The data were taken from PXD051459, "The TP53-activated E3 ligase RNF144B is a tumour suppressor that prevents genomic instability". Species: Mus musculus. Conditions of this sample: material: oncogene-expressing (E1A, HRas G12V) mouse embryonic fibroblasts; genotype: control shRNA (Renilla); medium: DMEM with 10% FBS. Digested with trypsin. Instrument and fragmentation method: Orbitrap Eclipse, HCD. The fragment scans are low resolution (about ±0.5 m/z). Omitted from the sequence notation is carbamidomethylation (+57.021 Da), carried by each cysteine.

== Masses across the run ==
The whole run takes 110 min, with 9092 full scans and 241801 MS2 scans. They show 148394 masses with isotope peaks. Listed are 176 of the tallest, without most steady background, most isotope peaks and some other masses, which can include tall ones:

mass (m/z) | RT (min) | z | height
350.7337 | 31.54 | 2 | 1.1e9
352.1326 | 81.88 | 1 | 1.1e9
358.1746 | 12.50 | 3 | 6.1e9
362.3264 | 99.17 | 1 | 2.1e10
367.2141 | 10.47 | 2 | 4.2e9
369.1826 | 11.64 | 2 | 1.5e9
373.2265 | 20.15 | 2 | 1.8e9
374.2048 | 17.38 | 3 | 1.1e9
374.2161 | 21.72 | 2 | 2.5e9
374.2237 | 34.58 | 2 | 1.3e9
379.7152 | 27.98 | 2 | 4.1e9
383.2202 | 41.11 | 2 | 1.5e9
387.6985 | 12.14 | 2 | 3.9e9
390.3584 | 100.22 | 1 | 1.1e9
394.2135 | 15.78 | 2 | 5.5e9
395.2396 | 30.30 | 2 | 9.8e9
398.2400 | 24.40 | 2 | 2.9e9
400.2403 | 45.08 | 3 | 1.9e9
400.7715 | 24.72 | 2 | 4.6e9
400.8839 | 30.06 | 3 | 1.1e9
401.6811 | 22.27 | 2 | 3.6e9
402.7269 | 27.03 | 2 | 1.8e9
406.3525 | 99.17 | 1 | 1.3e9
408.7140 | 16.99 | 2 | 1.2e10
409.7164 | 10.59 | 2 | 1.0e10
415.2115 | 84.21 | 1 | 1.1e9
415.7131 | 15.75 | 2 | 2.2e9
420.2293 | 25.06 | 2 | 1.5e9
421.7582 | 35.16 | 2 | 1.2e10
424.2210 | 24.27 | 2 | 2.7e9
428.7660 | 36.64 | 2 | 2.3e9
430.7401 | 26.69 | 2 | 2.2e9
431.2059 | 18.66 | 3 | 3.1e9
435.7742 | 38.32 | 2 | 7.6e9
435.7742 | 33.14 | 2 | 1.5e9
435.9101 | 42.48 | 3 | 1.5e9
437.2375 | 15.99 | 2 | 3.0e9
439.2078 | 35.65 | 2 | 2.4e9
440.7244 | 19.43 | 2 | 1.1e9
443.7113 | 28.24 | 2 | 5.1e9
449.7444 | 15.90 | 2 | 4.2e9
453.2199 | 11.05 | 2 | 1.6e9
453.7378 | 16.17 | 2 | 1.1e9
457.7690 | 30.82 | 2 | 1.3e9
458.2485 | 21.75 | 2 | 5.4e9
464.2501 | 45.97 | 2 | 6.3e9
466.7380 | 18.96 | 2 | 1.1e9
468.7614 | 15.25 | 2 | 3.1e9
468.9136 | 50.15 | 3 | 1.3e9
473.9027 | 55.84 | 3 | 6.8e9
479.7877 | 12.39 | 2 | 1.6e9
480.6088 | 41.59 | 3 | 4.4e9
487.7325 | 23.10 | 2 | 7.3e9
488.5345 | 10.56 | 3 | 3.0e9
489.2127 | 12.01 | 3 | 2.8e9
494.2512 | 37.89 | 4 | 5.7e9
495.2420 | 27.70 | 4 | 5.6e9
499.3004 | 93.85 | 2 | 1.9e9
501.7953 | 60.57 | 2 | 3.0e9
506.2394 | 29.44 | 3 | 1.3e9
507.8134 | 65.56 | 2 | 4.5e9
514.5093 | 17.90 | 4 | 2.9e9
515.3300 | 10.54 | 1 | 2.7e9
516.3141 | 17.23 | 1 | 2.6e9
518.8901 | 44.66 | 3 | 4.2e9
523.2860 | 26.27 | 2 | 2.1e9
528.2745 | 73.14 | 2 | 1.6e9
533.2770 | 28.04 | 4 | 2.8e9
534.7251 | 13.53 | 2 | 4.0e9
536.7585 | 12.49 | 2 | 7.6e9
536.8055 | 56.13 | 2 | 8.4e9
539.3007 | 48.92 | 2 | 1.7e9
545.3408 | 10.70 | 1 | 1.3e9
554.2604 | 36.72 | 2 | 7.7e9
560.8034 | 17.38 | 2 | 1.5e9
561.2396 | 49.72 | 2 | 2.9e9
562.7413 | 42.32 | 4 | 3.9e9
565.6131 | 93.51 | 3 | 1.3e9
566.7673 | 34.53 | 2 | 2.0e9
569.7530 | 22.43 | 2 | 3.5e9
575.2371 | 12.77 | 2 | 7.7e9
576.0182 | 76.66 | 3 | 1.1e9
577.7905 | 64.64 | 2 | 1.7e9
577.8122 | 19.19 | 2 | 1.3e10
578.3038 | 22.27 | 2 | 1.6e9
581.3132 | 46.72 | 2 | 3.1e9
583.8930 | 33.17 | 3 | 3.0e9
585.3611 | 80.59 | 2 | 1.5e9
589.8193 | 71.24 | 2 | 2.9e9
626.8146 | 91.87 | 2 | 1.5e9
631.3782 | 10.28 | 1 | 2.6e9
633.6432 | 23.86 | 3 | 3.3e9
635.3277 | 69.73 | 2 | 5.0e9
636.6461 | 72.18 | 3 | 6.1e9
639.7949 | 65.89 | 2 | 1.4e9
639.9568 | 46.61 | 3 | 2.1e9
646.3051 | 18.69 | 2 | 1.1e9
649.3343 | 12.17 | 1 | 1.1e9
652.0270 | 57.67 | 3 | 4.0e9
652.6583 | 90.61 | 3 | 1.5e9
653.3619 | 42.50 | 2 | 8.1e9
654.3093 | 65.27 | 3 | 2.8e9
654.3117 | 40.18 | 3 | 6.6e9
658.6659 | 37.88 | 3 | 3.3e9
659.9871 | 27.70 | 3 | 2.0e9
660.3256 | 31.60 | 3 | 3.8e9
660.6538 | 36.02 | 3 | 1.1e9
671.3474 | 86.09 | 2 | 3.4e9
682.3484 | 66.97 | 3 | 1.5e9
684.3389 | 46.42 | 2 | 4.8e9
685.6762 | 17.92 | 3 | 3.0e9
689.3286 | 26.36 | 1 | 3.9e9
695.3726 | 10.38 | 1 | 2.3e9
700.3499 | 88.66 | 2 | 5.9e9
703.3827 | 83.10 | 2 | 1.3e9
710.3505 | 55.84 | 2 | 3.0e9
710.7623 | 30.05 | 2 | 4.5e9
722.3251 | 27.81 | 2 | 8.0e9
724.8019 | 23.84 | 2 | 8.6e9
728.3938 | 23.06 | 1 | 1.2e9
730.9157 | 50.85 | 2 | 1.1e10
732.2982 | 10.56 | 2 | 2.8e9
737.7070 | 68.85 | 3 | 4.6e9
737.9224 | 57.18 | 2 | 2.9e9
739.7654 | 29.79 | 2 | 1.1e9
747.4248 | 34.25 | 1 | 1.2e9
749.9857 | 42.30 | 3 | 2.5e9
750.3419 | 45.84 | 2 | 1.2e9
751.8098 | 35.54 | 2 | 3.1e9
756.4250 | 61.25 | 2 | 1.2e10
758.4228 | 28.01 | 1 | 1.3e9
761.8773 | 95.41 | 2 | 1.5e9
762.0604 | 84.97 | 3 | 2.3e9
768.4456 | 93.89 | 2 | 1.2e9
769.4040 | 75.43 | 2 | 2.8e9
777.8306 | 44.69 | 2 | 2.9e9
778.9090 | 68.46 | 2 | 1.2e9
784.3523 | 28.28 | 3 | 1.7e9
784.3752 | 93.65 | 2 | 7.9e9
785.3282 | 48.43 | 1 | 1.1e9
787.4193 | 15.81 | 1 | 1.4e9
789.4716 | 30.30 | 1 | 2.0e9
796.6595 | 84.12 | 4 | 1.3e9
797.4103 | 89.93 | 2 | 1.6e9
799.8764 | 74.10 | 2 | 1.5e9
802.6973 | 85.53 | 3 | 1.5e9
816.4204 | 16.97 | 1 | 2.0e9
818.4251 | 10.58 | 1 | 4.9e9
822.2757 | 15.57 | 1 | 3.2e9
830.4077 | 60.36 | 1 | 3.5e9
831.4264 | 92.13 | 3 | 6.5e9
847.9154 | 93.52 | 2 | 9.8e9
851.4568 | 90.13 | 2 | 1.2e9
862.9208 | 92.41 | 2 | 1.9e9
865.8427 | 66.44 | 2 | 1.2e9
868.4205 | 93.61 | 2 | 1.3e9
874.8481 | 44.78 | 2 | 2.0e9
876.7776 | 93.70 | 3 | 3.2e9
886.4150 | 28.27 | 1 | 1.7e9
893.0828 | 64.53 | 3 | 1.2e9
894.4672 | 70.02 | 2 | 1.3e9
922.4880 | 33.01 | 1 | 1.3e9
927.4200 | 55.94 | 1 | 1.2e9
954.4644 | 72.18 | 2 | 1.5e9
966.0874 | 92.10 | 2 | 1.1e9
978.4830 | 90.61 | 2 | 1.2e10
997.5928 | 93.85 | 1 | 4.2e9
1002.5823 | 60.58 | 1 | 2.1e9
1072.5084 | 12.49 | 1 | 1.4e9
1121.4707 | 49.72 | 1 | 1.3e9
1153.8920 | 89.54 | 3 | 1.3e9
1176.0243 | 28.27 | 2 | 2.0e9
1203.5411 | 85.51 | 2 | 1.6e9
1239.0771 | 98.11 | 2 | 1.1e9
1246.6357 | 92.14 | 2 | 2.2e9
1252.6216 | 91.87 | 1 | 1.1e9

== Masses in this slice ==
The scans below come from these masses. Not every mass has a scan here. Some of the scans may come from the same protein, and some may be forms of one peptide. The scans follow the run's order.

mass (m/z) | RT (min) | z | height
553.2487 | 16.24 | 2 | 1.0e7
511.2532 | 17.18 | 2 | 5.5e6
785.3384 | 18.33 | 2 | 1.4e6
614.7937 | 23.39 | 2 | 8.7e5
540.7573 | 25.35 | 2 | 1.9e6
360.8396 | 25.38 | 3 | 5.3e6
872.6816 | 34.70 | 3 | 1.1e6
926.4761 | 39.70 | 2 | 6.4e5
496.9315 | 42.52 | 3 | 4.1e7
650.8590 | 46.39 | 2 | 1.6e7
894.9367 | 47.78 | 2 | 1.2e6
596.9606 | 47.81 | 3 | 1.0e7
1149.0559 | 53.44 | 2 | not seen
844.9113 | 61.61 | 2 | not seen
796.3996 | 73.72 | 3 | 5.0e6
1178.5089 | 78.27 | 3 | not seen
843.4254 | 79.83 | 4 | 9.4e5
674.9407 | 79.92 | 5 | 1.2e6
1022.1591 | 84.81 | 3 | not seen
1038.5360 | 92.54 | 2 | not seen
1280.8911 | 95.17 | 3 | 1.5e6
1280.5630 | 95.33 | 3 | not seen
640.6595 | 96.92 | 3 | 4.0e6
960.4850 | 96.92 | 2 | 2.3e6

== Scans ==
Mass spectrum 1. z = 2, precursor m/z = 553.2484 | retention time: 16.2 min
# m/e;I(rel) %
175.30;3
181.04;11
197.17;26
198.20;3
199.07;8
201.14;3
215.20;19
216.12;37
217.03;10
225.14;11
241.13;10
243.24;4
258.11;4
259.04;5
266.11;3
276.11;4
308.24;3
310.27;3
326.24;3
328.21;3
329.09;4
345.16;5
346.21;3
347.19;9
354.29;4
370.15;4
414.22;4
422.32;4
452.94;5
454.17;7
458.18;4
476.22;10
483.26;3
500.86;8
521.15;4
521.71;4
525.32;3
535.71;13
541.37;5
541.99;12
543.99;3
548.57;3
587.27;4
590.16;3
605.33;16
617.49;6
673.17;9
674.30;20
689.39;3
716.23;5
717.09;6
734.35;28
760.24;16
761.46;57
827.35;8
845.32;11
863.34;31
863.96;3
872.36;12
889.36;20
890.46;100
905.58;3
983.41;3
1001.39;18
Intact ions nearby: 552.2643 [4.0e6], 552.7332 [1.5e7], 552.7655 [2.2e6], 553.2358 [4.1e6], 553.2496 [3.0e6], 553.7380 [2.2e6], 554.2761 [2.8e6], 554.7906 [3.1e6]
First choice: ELEEEEAEK
Probability correct: 99%
Protein: Phosducin-like protein 3 (Pdcl3, Q8BVF2)
Assignments:
276.11  y(2)
347.19  y(3)
476.22  y(4)
605.33  y(5)
734.35  y(6)
863.34  y(7)
243.24  b(2)
258.11  y(2)-H2O
259.04  y(2)-NH3
329.09  y(3)-H2O
458.18  y(4)-H2O
587.27  y(5)-H2O
716.23  y(6)-H2O
845.32  y(7)-H2O
225.14  b(2)-H2O
354.29  b(3)-H2O
483.26  b(4)-H2O
215.20  a(2)

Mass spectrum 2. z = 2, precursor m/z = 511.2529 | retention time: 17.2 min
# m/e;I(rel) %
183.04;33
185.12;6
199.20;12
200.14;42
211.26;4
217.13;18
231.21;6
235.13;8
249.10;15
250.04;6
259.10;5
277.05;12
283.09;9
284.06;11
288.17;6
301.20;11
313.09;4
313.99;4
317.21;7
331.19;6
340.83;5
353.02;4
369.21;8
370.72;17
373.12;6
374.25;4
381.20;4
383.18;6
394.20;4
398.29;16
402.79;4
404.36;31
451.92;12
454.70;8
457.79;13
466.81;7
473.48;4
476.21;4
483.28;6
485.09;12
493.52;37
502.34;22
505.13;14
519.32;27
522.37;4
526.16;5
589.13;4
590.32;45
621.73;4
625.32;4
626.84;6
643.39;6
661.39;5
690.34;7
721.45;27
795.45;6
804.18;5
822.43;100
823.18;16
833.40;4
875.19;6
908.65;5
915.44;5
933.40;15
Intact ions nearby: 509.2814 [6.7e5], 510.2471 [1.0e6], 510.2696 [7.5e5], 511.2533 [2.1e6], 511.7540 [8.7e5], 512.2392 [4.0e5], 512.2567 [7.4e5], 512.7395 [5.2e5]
First choice: AQTMAN[+0.9840]SGIK
Probability correct: 99%
Protein: Aminoacyl tRNA synthase complex-interacting multifunctional protein 1 (Aimp1, P31230)
Assignments:
317.21  y(3)
404.36  y(4)
519.32  y(5)
590.32  y(6)
721.45  y(7)
822.43  y(8)
200.14  b(2)
301.20  b(3)
933.40  y(9)-NH3
183.04  b(2)-NH3
283.09  b(3)-H2O
284.06  b(3)-NH3

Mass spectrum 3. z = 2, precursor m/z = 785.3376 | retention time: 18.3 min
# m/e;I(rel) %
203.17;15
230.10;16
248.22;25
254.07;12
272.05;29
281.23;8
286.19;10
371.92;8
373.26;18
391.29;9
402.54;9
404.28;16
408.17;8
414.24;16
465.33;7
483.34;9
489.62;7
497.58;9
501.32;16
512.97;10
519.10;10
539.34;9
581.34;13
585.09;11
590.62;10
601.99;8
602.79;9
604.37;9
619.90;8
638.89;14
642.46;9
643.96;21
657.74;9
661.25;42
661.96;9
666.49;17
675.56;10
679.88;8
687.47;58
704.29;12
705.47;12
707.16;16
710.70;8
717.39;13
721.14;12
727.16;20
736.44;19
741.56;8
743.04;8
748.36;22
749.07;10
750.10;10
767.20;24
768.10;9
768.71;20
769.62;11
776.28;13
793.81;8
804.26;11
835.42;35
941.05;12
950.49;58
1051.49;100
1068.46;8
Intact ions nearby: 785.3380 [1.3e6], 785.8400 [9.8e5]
First choice: DSSTQTDSSPCGVTK
Probability correct: 99%
Protein: Sperm-associated antigen 5 (Spag5, Q7TME2)
Assignments:
248.22  y(2)
404.28  y(4)
661.25  y(6)
748.36  y(7)
835.42  y(8)
950.49  y(9)
1051.49  y(10)
203.17  b(2)
391.29  b(4)
519.10  b(5)
272.05  b(3)-H2O
501.32  b(5)-H2O
717.39  b(7)-H2O
804.26  b(8)-H2O
776.28  p-H2O^2

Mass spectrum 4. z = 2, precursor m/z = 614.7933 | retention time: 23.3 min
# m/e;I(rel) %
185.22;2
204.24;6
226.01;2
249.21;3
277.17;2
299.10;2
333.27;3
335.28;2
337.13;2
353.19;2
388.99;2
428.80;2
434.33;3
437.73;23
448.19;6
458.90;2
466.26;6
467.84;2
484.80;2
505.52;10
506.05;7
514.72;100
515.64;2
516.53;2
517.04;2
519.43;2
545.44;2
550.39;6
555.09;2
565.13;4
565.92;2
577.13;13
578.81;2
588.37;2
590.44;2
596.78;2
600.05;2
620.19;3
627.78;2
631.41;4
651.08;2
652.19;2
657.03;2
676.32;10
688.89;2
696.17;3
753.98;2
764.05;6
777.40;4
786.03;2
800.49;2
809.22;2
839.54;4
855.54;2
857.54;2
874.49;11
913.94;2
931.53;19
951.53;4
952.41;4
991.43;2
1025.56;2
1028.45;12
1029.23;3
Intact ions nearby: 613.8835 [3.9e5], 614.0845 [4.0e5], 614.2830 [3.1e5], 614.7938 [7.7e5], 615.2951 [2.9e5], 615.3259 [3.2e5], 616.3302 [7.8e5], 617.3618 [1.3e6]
First choice: EAPGPTVEDASR
Probability correct: 99%
Protein: Sperm-associated antigen 5 (Spag5, Q7TME2)
Assignments:
333.27  y(3)
448.19  y(4)
577.13  y(5)
676.32  y(6)
777.40  y(7)
874.49  y(8)
437.73  y(8)^2
931.53  y(9)
466.26  y(9)^2
1028.45  y(10)
514.72  y(10)^2
550.39  y(11)^2
857.54  y(8)-NH3
434.33  b(5)-H2O

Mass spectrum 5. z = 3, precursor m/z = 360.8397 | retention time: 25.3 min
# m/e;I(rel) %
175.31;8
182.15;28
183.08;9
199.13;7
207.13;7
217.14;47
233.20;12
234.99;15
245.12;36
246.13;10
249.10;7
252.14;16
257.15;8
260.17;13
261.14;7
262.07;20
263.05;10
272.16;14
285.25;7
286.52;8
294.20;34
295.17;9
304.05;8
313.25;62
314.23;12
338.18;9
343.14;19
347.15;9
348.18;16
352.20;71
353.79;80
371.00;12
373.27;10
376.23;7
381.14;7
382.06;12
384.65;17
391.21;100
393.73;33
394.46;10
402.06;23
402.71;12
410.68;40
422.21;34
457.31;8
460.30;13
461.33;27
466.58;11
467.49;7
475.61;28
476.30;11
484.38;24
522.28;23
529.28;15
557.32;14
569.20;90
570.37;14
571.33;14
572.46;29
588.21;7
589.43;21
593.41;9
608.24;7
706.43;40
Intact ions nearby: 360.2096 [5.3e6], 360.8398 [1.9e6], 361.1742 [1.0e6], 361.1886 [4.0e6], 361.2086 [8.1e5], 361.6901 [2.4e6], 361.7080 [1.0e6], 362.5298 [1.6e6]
First choice: LFNHFCSR
Probability correct: 99%
Protein: Protein-lysine N-trimethyltransferase SMYD5 (Smyd5, Q3TYX3)
Assignments:
262.07  y(2)
422.21  y(3)
569.20  y(4)
285.25  y(4)^2
706.43  y(5)
353.79  y(5)^2
484.38  y(7)^2
233.20  a(2)
347.15  a(3)
410.68  y(6)^2 or b(6)^2
570.37  y(4) iso1

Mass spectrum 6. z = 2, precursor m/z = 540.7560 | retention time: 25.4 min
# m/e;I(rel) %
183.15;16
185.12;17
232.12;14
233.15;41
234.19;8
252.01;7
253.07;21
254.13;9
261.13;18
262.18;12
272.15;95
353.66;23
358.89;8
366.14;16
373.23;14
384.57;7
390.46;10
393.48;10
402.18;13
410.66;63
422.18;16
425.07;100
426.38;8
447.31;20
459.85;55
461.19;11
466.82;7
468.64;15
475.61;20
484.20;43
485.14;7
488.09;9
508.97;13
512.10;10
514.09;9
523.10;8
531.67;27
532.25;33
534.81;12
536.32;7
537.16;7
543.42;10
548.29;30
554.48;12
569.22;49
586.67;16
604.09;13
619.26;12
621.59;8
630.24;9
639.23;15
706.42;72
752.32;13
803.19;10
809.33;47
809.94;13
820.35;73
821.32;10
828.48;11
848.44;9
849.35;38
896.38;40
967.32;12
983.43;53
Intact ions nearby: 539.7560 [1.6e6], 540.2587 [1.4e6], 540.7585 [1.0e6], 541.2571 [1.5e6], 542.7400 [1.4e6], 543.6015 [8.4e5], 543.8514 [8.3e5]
Same neutral mass as scan 5, in a different charge state and at about the same time. Recurring here: scan 5's y(3), y(4), y(5), y(5)^2 and y(7)^2.
First choice: LFNHFCSR
Probability correct: 99%
Protein: Protein-lysine N-trimethyltransferase SMYD5 (Smyd5, Q3TYX3)
Assignments:
422.18  y(3)
569.22  y(4)
706.42  y(5)
353.66  y(5)^2
820.35  y(6)
410.66  y(6)^2
967.32  y(7)
484.20  y(7)^2
261.13  b(2)
512.10  b(4)
233.15  a(2)
531.67  p-H2O^2
821.32  y(6) iso1

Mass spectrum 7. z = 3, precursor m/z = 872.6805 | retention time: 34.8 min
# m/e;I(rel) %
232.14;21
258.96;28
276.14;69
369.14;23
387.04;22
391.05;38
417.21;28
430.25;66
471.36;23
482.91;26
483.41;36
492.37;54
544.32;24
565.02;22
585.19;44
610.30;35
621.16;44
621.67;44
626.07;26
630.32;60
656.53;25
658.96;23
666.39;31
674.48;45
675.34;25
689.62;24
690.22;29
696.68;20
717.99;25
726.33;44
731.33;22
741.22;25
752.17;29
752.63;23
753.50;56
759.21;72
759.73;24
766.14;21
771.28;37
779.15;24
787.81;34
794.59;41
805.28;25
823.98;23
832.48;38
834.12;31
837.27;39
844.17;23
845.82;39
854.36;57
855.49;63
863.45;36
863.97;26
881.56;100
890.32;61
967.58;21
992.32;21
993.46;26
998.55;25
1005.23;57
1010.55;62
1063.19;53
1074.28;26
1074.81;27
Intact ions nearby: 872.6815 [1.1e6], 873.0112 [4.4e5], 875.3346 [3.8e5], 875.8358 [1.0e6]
First choice: ESRQEEMN[+0.9840]SQQEEEEMETDTR
Probability correct: 80%
Lower-ranked matches: ESRQEEMNSQQ[+0.9840]EEEEMETDTR (10%)
These differ only in where the modification sits.
Protein: Splicing factor 3B subunit 2 (Sf3b2, Q3UJB0)
Assignments, assuming the first:
276.14  y(2)
391.05  y(3)
492.37  y(4)
621.16  y(5)
752.17  y(6)
881.56  y(7)
1010.55  y(8)
863.97  y(14)^2
630.32  b(5)
759.21  b(6)
890.32  b(7)
1005.23  b(8)
998.55  b(16)^2
1063.19  b(17)^2
992.32  y(8)-H2O
741.22  b(6)-H2O

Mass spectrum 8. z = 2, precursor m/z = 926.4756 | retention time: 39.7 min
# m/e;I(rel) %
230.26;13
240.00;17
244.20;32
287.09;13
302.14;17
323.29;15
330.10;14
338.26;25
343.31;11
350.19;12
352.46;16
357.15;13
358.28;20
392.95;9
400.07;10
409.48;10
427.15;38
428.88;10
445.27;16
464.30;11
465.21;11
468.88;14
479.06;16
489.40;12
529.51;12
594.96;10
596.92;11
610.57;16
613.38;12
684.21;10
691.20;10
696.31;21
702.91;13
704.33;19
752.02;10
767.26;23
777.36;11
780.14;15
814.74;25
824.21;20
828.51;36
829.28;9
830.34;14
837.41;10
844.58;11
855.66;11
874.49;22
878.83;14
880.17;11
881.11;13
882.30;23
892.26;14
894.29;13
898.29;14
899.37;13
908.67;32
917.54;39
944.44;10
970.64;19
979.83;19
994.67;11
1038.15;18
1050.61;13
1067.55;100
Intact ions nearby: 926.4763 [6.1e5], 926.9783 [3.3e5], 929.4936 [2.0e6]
First choice: SAAGASPAATPAAPESGTIPK
Probability correct: 99%
Protein: Alkyldihydroxyacetonephosphate synthase, peroxisomal (Agps, Q8C0I1)
Assignments:
244.20  y(2)
357.15  y(3)
828.51  y(8)
970.64  y(10)
1067.55  y(11)
230.26  b(3)
287.09  b(4)
358.28  b(5)
445.27  b(6)
613.38  b(8)
684.21  b(9)
1050.61  y(11)-NH3
427.15  b(6)-H2O
917.54  p-H2O^2

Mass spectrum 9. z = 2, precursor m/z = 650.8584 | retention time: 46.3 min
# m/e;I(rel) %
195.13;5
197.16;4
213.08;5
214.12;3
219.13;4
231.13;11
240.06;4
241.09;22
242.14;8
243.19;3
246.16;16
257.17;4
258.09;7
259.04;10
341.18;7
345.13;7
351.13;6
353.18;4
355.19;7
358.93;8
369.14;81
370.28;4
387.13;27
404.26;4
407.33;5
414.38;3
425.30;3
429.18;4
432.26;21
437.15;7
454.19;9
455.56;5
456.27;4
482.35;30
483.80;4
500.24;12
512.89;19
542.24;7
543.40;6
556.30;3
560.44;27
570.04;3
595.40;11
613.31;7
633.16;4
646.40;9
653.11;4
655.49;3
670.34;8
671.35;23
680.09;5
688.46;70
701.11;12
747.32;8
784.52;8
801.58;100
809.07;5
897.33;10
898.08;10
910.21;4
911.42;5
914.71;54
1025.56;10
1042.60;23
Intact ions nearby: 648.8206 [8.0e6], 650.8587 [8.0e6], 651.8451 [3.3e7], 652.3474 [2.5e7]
First choice: EEQLLQQSVVK
Probability correct: 99%
Protein: Phosducin-like protein 3 (Pdcl3, Q8BVF2)
Assignments:
246.16  y(2)
432.26  y(4)
560.44  y(5)
688.46  y(6)
801.58  y(7)
914.71  y(8)
1042.60  y(9)
259.04  b(2)
387.13  b(3)
500.24  b(4)
613.31  b(5)
542.24  y(5)-H2O
670.34  y(6)-H2O
671.35  y(6)-NH3
784.52  y(7)-NH3
1025.56  y(9)-NH3
512.89  y(9)-H2O^2
241.09  b(2)-H2O
369.14  b(3)-H2O
482.35  b(4)-H2O
595.40  b(5)-H2O
231.13  a(2)
370.28  b(3)-H2O iso1

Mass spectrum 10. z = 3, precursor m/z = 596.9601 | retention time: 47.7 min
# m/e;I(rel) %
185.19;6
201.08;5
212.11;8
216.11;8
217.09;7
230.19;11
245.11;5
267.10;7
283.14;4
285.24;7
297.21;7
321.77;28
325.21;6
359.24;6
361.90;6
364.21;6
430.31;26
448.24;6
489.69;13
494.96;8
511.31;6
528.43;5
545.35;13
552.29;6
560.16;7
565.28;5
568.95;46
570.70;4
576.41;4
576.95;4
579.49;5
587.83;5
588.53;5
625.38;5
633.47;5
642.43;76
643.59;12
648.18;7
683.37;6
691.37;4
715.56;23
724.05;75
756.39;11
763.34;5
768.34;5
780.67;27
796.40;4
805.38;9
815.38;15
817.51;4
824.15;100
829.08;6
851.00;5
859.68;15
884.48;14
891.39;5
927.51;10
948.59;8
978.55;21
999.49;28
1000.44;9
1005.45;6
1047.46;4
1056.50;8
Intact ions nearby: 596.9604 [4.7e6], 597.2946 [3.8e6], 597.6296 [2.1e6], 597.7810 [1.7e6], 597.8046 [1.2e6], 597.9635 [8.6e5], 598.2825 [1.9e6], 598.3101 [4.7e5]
First choice: AASIYFHDQNPDAALR
Probability correct: 99%
Protein: Coatomer subunit epsilon (Cope, O89079)
Assignments:
359.24  y(3)
430.31  y(4)
545.35  y(5)
642.43  y(6)
321.77  y(6)^2
756.39  y(7)
884.48  y(8)
999.49  y(9)
568.95  y(10)^2
724.05  y(12)^2
780.67  y(13)^2
824.15  y(14)^2
859.68  y(15)^2
230.19  b(3)
212.11  b(3)-H2O
325.21  b(4)-H2O
815.38  y(14)-NH3^2 or y(14)-H2O^2
643.59  y(6) iso1
1000.44  y(9) iso1

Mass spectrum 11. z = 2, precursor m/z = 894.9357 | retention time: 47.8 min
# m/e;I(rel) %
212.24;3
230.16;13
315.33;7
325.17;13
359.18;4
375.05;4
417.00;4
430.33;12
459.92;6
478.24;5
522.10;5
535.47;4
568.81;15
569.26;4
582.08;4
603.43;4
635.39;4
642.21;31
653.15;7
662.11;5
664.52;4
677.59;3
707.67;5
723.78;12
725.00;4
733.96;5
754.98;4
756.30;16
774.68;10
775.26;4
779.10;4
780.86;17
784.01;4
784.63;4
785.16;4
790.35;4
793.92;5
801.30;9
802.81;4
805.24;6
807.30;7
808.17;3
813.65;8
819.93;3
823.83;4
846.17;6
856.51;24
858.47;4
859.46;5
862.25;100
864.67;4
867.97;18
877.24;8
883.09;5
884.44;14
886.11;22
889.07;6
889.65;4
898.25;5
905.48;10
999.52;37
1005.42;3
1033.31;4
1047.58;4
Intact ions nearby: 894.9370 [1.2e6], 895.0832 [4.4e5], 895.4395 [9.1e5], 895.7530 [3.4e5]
Same neutral mass as scan 10, at another charge and at about the same time. The peaks in common include that scan's y(4), y(7), y(8), y(9), y(10)^2, y(12)^2, y(13)^2 and y(15)^2.
First choice: AASIYFHDQNPDAALR
Probability correct: 99%
Protein: Coatomer subunit epsilon (Cope, O89079)
Assignments:
359.18  y(3)
430.33  y(4)
756.30  y(7)
884.44  y(8)
999.52  y(9)
568.81  y(10)^2
723.78  y(12)^2
780.86  y(13)^2
859.46  y(15)^2
230.16  b(3)
790.35  b(7)
905.48  b(8)
212.24  b(3)-H2O
325.17  b(4)-H2O
635.39  b(6)-H2O
478.24  a(5)
642.21  y(11)^2 or y(6)
886.11  p-H2O^2

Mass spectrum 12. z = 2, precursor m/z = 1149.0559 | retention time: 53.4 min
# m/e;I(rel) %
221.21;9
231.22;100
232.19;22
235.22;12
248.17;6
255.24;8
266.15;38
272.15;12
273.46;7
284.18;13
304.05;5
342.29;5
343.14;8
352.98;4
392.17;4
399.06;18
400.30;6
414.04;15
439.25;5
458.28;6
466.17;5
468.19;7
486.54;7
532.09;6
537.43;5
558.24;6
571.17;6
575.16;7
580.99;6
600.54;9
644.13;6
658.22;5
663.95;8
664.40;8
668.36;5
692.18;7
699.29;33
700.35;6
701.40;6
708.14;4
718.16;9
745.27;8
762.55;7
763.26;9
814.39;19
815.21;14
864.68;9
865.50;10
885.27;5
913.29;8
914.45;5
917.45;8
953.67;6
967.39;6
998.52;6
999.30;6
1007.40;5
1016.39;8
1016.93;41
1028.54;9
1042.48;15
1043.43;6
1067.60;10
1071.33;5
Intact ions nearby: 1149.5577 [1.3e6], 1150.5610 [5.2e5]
First choice: KHPDADSLYVEEVDVGEAAPR
Probability correct: 99%
Protein: Aminoacyl tRNA synthase complex-interacting multifunctional protein 1 (Aimp1, P31230)
Assignments:
272.15  y(2)
343.14  y(3)
414.04  y(4)
600.54  y(6)
699.29  y(7)
814.39  y(8)
913.29  y(9)
1042.48  y(10)
1016.93  y(19)^2
266.15  b(2)
664.40  b(6)
248.17  b(2)-H2O
532.09  b(5)-NH3
700.35  y(7) iso1
914.45  y(9) iso1
1043.43  y(10) iso1

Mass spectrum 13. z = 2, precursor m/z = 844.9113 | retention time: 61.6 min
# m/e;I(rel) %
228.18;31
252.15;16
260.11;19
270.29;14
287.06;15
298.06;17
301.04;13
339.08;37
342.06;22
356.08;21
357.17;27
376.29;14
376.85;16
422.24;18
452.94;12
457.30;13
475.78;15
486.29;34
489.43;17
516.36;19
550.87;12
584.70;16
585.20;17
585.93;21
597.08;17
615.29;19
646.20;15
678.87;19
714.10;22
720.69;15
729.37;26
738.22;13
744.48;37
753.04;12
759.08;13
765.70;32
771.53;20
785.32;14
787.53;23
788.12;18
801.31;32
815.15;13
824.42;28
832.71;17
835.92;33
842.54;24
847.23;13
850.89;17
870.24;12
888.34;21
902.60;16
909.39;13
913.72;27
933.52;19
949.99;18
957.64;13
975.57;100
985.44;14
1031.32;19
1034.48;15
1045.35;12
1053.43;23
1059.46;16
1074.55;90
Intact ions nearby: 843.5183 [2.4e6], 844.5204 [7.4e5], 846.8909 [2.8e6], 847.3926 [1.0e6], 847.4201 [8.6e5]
First choice: TGPTEEVSSGPMEVLR
Probability correct: 99%
Protein: Protein FAM83H (Fam83h, Q148V8)
Assignments:
516.36  y(4)
744.48  y(6)
975.57  y(9)
1074.55  y(10)
765.70  y(14)^2
357.17  b(4)
486.29  b(5)
615.29  b(6)
339.08  b(4)-H2O
228.18  a(3)
801.31  b(8) or y(7)
888.34  b(9) or y(8)
835.92  p-H2O^2

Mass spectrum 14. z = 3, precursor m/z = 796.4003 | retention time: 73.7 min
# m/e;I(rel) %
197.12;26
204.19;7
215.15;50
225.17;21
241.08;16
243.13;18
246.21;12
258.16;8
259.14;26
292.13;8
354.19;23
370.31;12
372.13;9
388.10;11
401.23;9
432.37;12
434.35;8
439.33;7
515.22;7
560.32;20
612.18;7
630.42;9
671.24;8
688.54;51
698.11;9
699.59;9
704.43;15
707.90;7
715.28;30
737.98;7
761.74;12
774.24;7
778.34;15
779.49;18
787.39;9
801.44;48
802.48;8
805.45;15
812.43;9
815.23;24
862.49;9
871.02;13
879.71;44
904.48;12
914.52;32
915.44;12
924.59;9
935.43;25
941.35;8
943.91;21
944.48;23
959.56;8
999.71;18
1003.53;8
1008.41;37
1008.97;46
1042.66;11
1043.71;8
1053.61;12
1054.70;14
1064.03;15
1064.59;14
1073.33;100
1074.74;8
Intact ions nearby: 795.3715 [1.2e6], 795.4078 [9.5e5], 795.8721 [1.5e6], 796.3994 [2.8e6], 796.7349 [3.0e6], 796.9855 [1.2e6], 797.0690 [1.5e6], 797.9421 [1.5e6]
Compared with scan 9, the neutral mass is about 1086.48 Da heavier. Shared peaks include that scan's y(2), y(4), y(5), y(6), y(7), y(8) and y(9).
First choice: ELEEEEAEKEEQLLQQSVVK
Probability correct: 99%
Protein: Phosducin-like protein 3 (Pdcl3, Q8BVF2)
Assignments:
246.21  y(2)
432.37  y(4)
560.32  y(5)
688.54  y(6)
801.44  y(7)
401.23  y(7)^2
914.52  y(8)
1042.66  y(9)
715.28  y(12)^2
779.49  y(13)^2
815.23  y(14)^2
879.71  y(15)^2
944.48  y(16)^2
1008.97  y(17)^2
1073.33  y(18)^2
243.13  b(2)
372.13  b(3)
225.17  b(2)-H2O
354.19  b(3)-H2O
612.18  b(5)-H2O
941.35  b(8)-H2O
215.15  a(2)
802.48  y(7) iso1
915.44  y(8) iso1
1043.71  y(9) iso1

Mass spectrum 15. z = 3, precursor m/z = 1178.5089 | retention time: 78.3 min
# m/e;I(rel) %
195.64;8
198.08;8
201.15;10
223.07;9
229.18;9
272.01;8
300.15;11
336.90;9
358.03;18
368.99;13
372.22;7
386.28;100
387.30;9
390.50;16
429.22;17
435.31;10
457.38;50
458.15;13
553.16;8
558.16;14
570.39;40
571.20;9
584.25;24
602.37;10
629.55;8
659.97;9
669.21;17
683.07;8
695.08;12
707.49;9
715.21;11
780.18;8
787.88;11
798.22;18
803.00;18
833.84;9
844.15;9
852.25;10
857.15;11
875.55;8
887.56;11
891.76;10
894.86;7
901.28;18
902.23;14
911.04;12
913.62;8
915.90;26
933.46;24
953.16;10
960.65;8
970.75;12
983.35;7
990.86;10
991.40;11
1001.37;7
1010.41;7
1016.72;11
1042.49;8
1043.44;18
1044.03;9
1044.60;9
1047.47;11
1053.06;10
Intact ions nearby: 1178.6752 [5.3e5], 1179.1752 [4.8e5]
First choice: LASYLSGCHGDGGEEGLPMEAEACEDEVLAPGGR
Probability correct: 90%
Protein: Protein FAM83H (Fam83h, Q148V8)
Assignments:
386.28  y(4)
457.38  y(5)
570.39  y(6)
913.62  y(9)
1042.49  y(10)
915.90  y(17)^2
1001.37  y(19)^2
894.86  y(26)^3
435.31  b(4)
901.28  b(18)^2
852.25  b(8) or b(17)^2
387.30  y(4) iso1
571.20  y(6) iso1

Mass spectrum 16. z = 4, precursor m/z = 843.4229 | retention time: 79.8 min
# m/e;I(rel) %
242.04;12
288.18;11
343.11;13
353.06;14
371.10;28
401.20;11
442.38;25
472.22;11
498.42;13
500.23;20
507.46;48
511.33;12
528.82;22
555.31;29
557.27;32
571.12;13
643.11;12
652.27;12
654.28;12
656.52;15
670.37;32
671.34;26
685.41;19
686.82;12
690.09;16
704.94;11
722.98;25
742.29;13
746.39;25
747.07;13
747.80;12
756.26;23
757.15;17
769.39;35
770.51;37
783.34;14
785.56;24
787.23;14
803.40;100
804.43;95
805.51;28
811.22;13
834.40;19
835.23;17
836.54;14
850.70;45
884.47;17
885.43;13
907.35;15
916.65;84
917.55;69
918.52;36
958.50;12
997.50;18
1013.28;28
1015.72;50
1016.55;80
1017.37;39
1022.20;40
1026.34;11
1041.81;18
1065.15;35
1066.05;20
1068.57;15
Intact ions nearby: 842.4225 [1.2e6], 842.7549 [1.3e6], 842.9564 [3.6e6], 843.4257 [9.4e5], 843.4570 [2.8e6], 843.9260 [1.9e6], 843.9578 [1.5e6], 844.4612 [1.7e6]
First choice: RWVNEAQEAASSDNIMVQYHALGLLYHVR
Probability correct: 99%
Protein: Coatomer subunit gamma-1 (Copg1, Q9QZE5)
Assignments:
1041.81  y(9)
850.70  y(14)^2
907.35  y(15)^2
1065.15  y(18)^2
343.11  b(2)
442.38  b(3)
685.41  b(5)
756.26  b(6)
884.47  b(7)
507.46  b(8)^2
722.98  b(13)^2
836.54  b(15)^2
1015.72  b(18)^2

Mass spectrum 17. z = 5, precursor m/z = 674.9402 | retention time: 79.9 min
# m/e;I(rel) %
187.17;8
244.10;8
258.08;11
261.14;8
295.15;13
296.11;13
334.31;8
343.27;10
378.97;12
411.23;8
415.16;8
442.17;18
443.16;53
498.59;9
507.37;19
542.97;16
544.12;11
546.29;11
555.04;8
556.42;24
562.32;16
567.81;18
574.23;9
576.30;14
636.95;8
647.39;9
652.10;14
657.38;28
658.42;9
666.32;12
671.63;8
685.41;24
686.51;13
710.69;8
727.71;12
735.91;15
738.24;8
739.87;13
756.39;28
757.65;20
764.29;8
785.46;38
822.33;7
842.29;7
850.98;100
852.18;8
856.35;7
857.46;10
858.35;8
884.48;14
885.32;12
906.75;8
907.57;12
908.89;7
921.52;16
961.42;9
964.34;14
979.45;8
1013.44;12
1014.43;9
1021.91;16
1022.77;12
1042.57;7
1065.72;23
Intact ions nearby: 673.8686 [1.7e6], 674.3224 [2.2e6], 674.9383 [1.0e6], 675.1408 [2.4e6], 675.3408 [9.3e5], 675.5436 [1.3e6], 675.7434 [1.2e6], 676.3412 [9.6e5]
The same neutral mass as scan 16, at another charge and at about the same time. Shared peaks include that scan's b(5), b(6), b(7) and b(8)^2.
First choice: RWVNEAQEAASSDNIMVQYHALGLLYHVR
Probability correct: 99%
Protein: Coatomer subunit gamma-1 (Copg1, Q9QZE5)
Assignments:
411.23  y(3)
574.23  y(4)
857.46  y(7)
964.34  y(16)^2
1021.91  y(17)^2
710.69  y(18)^3
685.41  b(5)
756.39  b(6)
378.97  b(6)^2
884.48  b(7)
443.16  b(7)^2
1013.44  b(8)
507.37  b(8)^2
542.97  b(9)^2
657.38  a(5)
343.27  b(2) or b(5)^2
556.42  b(4) or y(4)-H2O
686.51  b(5) iso1
1014.43  b(8) iso1

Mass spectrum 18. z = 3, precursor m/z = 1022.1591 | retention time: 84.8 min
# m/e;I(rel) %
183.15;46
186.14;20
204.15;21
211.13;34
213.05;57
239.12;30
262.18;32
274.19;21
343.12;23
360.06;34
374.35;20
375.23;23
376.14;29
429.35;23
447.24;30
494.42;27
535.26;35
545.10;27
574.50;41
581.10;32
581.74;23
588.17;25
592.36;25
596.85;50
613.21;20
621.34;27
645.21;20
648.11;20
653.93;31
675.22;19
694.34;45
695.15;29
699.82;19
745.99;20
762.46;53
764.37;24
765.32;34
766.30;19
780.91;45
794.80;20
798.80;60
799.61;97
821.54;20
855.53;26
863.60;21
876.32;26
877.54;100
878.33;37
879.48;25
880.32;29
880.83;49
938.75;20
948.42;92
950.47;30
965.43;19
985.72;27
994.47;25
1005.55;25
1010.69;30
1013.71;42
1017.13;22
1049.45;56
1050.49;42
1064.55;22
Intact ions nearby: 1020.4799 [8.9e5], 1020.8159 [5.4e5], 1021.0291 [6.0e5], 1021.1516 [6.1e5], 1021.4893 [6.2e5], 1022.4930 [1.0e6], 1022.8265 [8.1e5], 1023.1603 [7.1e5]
First choice: THTLQLANTDPLYPDFSTTAN[+0.9840]NICIDK
Probability correct: 90%
Lower-ranked matches: THTLQLANTDPLYPDFSTTANN[+0.9840]ICIDK (10%)
These differ only in where the modification sits.
Protein: N-acetylgalactosamine kinase (Galk2, Q68FH4)
Assignments, assuming the first:
262.18  y(2)
375.23  y(3)
535.26  y(4)
762.46  y(6)
877.54  y(7)
948.42  y(8)
1049.45  y(9)
798.80  y(14)^2
880.83  y(15)^2
985.72  y(17)^2
239.12  b(2)
694.34  b(6)
765.32  b(7)
596.85  b(11)^2
211.13  a(2)
766.30  b(7) iso1
1050.49  y(9) iso1

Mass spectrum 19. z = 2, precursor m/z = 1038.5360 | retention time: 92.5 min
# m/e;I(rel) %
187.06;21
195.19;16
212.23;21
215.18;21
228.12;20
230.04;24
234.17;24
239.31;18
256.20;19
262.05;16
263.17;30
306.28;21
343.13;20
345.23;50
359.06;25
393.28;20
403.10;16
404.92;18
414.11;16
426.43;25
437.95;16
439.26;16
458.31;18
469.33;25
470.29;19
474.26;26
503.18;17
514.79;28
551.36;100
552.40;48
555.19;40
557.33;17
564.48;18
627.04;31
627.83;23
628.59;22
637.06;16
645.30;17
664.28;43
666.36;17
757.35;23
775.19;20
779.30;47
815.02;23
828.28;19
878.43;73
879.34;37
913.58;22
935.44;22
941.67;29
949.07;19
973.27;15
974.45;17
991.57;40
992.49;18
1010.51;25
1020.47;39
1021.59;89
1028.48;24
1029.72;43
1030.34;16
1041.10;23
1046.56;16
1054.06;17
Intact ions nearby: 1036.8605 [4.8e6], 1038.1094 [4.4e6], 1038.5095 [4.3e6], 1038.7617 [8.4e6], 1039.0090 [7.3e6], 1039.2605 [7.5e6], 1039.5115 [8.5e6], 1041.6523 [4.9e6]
First choice: RAIVDCIISIIEENSESK
Probability correct: 99%
Protein: Coatomer subunit gamma-1 (Copg1, Q9QZE5)
Assignments:
234.17  y(2)
564.48  y(5)
935.44  y(8)
228.12  b(2)
555.19  b(5)
828.28  b(7)
941.67  b(8)
1028.48  b(9)
1010.51  b(9)-H2O
913.58  a(8)
1029.72  p-H2O^2

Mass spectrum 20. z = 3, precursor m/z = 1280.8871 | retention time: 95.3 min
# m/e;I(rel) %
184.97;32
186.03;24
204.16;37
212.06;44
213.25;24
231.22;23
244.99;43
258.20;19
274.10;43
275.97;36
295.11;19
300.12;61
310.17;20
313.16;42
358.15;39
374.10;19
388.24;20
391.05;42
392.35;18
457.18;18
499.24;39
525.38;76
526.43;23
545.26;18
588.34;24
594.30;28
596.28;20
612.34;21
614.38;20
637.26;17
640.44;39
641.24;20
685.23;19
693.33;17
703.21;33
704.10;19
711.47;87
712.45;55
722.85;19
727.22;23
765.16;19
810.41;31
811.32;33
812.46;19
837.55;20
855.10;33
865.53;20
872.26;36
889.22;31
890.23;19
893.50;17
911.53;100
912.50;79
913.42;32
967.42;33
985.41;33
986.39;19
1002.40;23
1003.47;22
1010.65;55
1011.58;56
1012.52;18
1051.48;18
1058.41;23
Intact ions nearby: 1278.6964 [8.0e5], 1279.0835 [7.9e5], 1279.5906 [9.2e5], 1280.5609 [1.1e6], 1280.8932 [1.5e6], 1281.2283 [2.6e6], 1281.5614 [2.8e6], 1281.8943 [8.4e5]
First choice: DCDPN[+0.9840]TGEIDEEGYEDEYVLEDLEVTVADHIQK
Probability correct: 75%
Lower-ranked matches: DCDPNTGEIDEEGYEDEYVLEDLEVTVADHIQK via the M+1 peak (10%)
Protein: Coatomer subunit gamma-1 (Copg1, Q9QZE5), if the peptide is right
Assignments, assuming the first:
388.24  y(3)
525.38  y(4)
640.44  y(5)
711.47  y(6)
810.41  y(7)
911.53  y(8)
1010.65  y(9)
855.10  y(15)^2
865.53  y(22)^3
391.05  b(3)
893.50  y(8)-H2O
258.20  y(2)-NH3 or b(2)-H2O
985.41  b(17)^2 or b(9)-H2O
526.43  y(4) iso1

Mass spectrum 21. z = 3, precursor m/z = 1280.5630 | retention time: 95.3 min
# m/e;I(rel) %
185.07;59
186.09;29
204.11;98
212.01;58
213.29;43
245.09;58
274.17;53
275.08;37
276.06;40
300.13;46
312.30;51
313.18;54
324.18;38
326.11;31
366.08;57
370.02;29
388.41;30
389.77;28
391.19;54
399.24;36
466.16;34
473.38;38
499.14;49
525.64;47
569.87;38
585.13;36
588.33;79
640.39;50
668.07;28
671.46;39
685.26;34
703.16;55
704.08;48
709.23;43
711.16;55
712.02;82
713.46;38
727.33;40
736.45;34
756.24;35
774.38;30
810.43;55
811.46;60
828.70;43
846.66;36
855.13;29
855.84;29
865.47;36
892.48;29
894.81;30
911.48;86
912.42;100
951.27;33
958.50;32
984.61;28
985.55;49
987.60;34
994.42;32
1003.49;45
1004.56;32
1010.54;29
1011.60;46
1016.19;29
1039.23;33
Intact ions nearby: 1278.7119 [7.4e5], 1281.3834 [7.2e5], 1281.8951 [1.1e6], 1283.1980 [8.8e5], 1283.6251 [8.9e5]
First choice: DCDPNTGEIDEEGYEDEYVLEDLEVTVADHIQK
Probability correct: 90%
Protein: Coatomer subunit gamma-1 (Copg1, Q9QZE5)
Assignments:
388.41  y(3)
640.39  y(5)
810.43  y(7)
911.48  y(8)
1010.54  y(9)
855.13  y(15)^2
668.07  y(17)^3
276.06  b(2)
391.19  b(3)
703.16  b(6)
984.61  y(25)^3 or b(17)^2

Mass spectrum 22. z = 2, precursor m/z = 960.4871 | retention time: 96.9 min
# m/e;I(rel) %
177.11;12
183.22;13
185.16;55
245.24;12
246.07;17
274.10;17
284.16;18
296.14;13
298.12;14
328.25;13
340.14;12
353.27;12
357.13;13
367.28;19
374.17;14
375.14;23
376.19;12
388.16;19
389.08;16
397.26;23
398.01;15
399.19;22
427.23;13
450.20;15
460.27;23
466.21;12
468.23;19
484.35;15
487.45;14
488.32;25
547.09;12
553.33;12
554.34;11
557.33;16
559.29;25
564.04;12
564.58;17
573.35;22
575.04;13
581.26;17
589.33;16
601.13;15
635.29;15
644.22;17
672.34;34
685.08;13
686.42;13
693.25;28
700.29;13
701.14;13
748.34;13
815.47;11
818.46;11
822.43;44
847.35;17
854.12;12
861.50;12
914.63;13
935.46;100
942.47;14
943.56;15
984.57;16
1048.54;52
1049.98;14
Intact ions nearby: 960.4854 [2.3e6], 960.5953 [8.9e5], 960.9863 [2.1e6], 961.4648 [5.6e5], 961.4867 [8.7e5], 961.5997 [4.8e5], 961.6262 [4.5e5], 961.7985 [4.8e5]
Compared with scan 19, the neutral mass is about 156.10 Da lighter. The peaks in common include that scan's y(8). Shifted by that mass: that scan's b(5) to 399.19 (b(4) here), b(7) to 672.34 (b(6) here).
First choice: AIVDCIISIIEENSESK
Probability correct: 99%
Protein: Coatomer subunit gamma-1 (Copg1, Q9QZE5)
Assignments:
450.20  y(4)
693.25  y(6)
822.43  y(7)
935.46  y(8)
468.23  y(8)^2
1048.54  y(9)
185.16  b(2)
284.16  b(3)
399.19  b(4)
559.29  b(5)
672.34  b(6)

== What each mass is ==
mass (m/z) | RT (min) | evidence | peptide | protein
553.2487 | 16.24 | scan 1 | ELEEEEAEK | Pdcl3
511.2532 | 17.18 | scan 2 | AQTMAN[+0.9840]SGIK | Aimp1
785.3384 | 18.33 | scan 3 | DSSTQTDSSPCGVTK | Spag5
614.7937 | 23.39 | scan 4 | EAPGPTVEDASR | Spag5
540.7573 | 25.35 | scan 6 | LFNHFCSR | Smyd5
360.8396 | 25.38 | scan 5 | LFNHFCSR | Smyd5
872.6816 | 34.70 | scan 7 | ESRQEEMN[+0.9840]SQQEEEEMETDTR (site uncertain) | Sf3b2
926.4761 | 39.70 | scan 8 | SAAGASPAATPAAPESGTIPK | Agps
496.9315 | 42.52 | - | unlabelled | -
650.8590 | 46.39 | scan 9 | EEQLLQQSVVK | Pdcl3
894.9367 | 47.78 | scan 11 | AASIYFHDQNPDAALR | Cope
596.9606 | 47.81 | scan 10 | AASIYFHDQNPDAALR | Cope
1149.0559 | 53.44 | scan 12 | KHPDADSLYVEEVDVGEAAPR | Aimp1
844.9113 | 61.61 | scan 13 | TGPTEEVSSGPMEVLR | Fam83h
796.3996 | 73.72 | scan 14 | ELEEEEAEKEEQLLQQSVVK | Pdcl3
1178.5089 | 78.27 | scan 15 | LASYLSGCHGDGGEEGLPMEAEACEDEVLAPGGR | Fam83h
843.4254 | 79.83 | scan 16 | RWVNEAQEAASSDNIMVQYHALGLLYHVR | Copg1
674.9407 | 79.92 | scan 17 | RWVNEAQEAASSDNIMVQYHALGLLYHVR | Copg1
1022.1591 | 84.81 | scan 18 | THTLQLANTDPLYPDFSTTAN[+0.9840]NICIDK (site uncertain) | Galk2
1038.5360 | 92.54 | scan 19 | RAIVDCIISIIEENSESK | Copg1
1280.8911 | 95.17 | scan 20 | DCDPN[+0.9840]TGEIDEEGYEDEYVLEDLEVTVADHIQK (uncertain) | Copg1, if the peptide is right
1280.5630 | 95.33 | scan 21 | DCDPNTGEIDEEGYEDEYVLEDLEVTVADHIQK | Copg1
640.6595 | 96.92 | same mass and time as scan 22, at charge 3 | AIVDCIISIIEENSESK | Copg1
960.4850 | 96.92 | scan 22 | AIVDCIISIIEENSESK | Copg1

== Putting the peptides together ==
- Scans 1, 9 and 14: 3 peptides of Phosducin-like protein 3 (Pdcl3, Q8BVF2). These scans cover residues 28-47 of its 240 residues.
- Scans 2 and 12: 2 peptides of Aminoacyl tRNA synthase complex-interacting multifunctional protein 1 (Aimp1, P31230). These scans cover residues 165-185 and 301-310 of its 310 residues.
- Scans 3 and 4: 2 peptides of Sperm-associated antigen 5 (Spag5, Q7TME2). These scans cover residues 299-310 and 439-453 of its 1165 residues.
- Scans 13 and 15: 2 peptides of Protein FAM83H (Fam83h, Q148V8). These scans cover residues 582-615 and 980-995 of its 1209 residues.
- Scans 16, 17, 19, 21 and 22: 4 peptides of Coatomer subunit gamma-1 (Copg1, Q9QZE5). These scans cover residues 176-204, 415-432 and 734-766 of its 874 residues. Scan 20 may belong here too.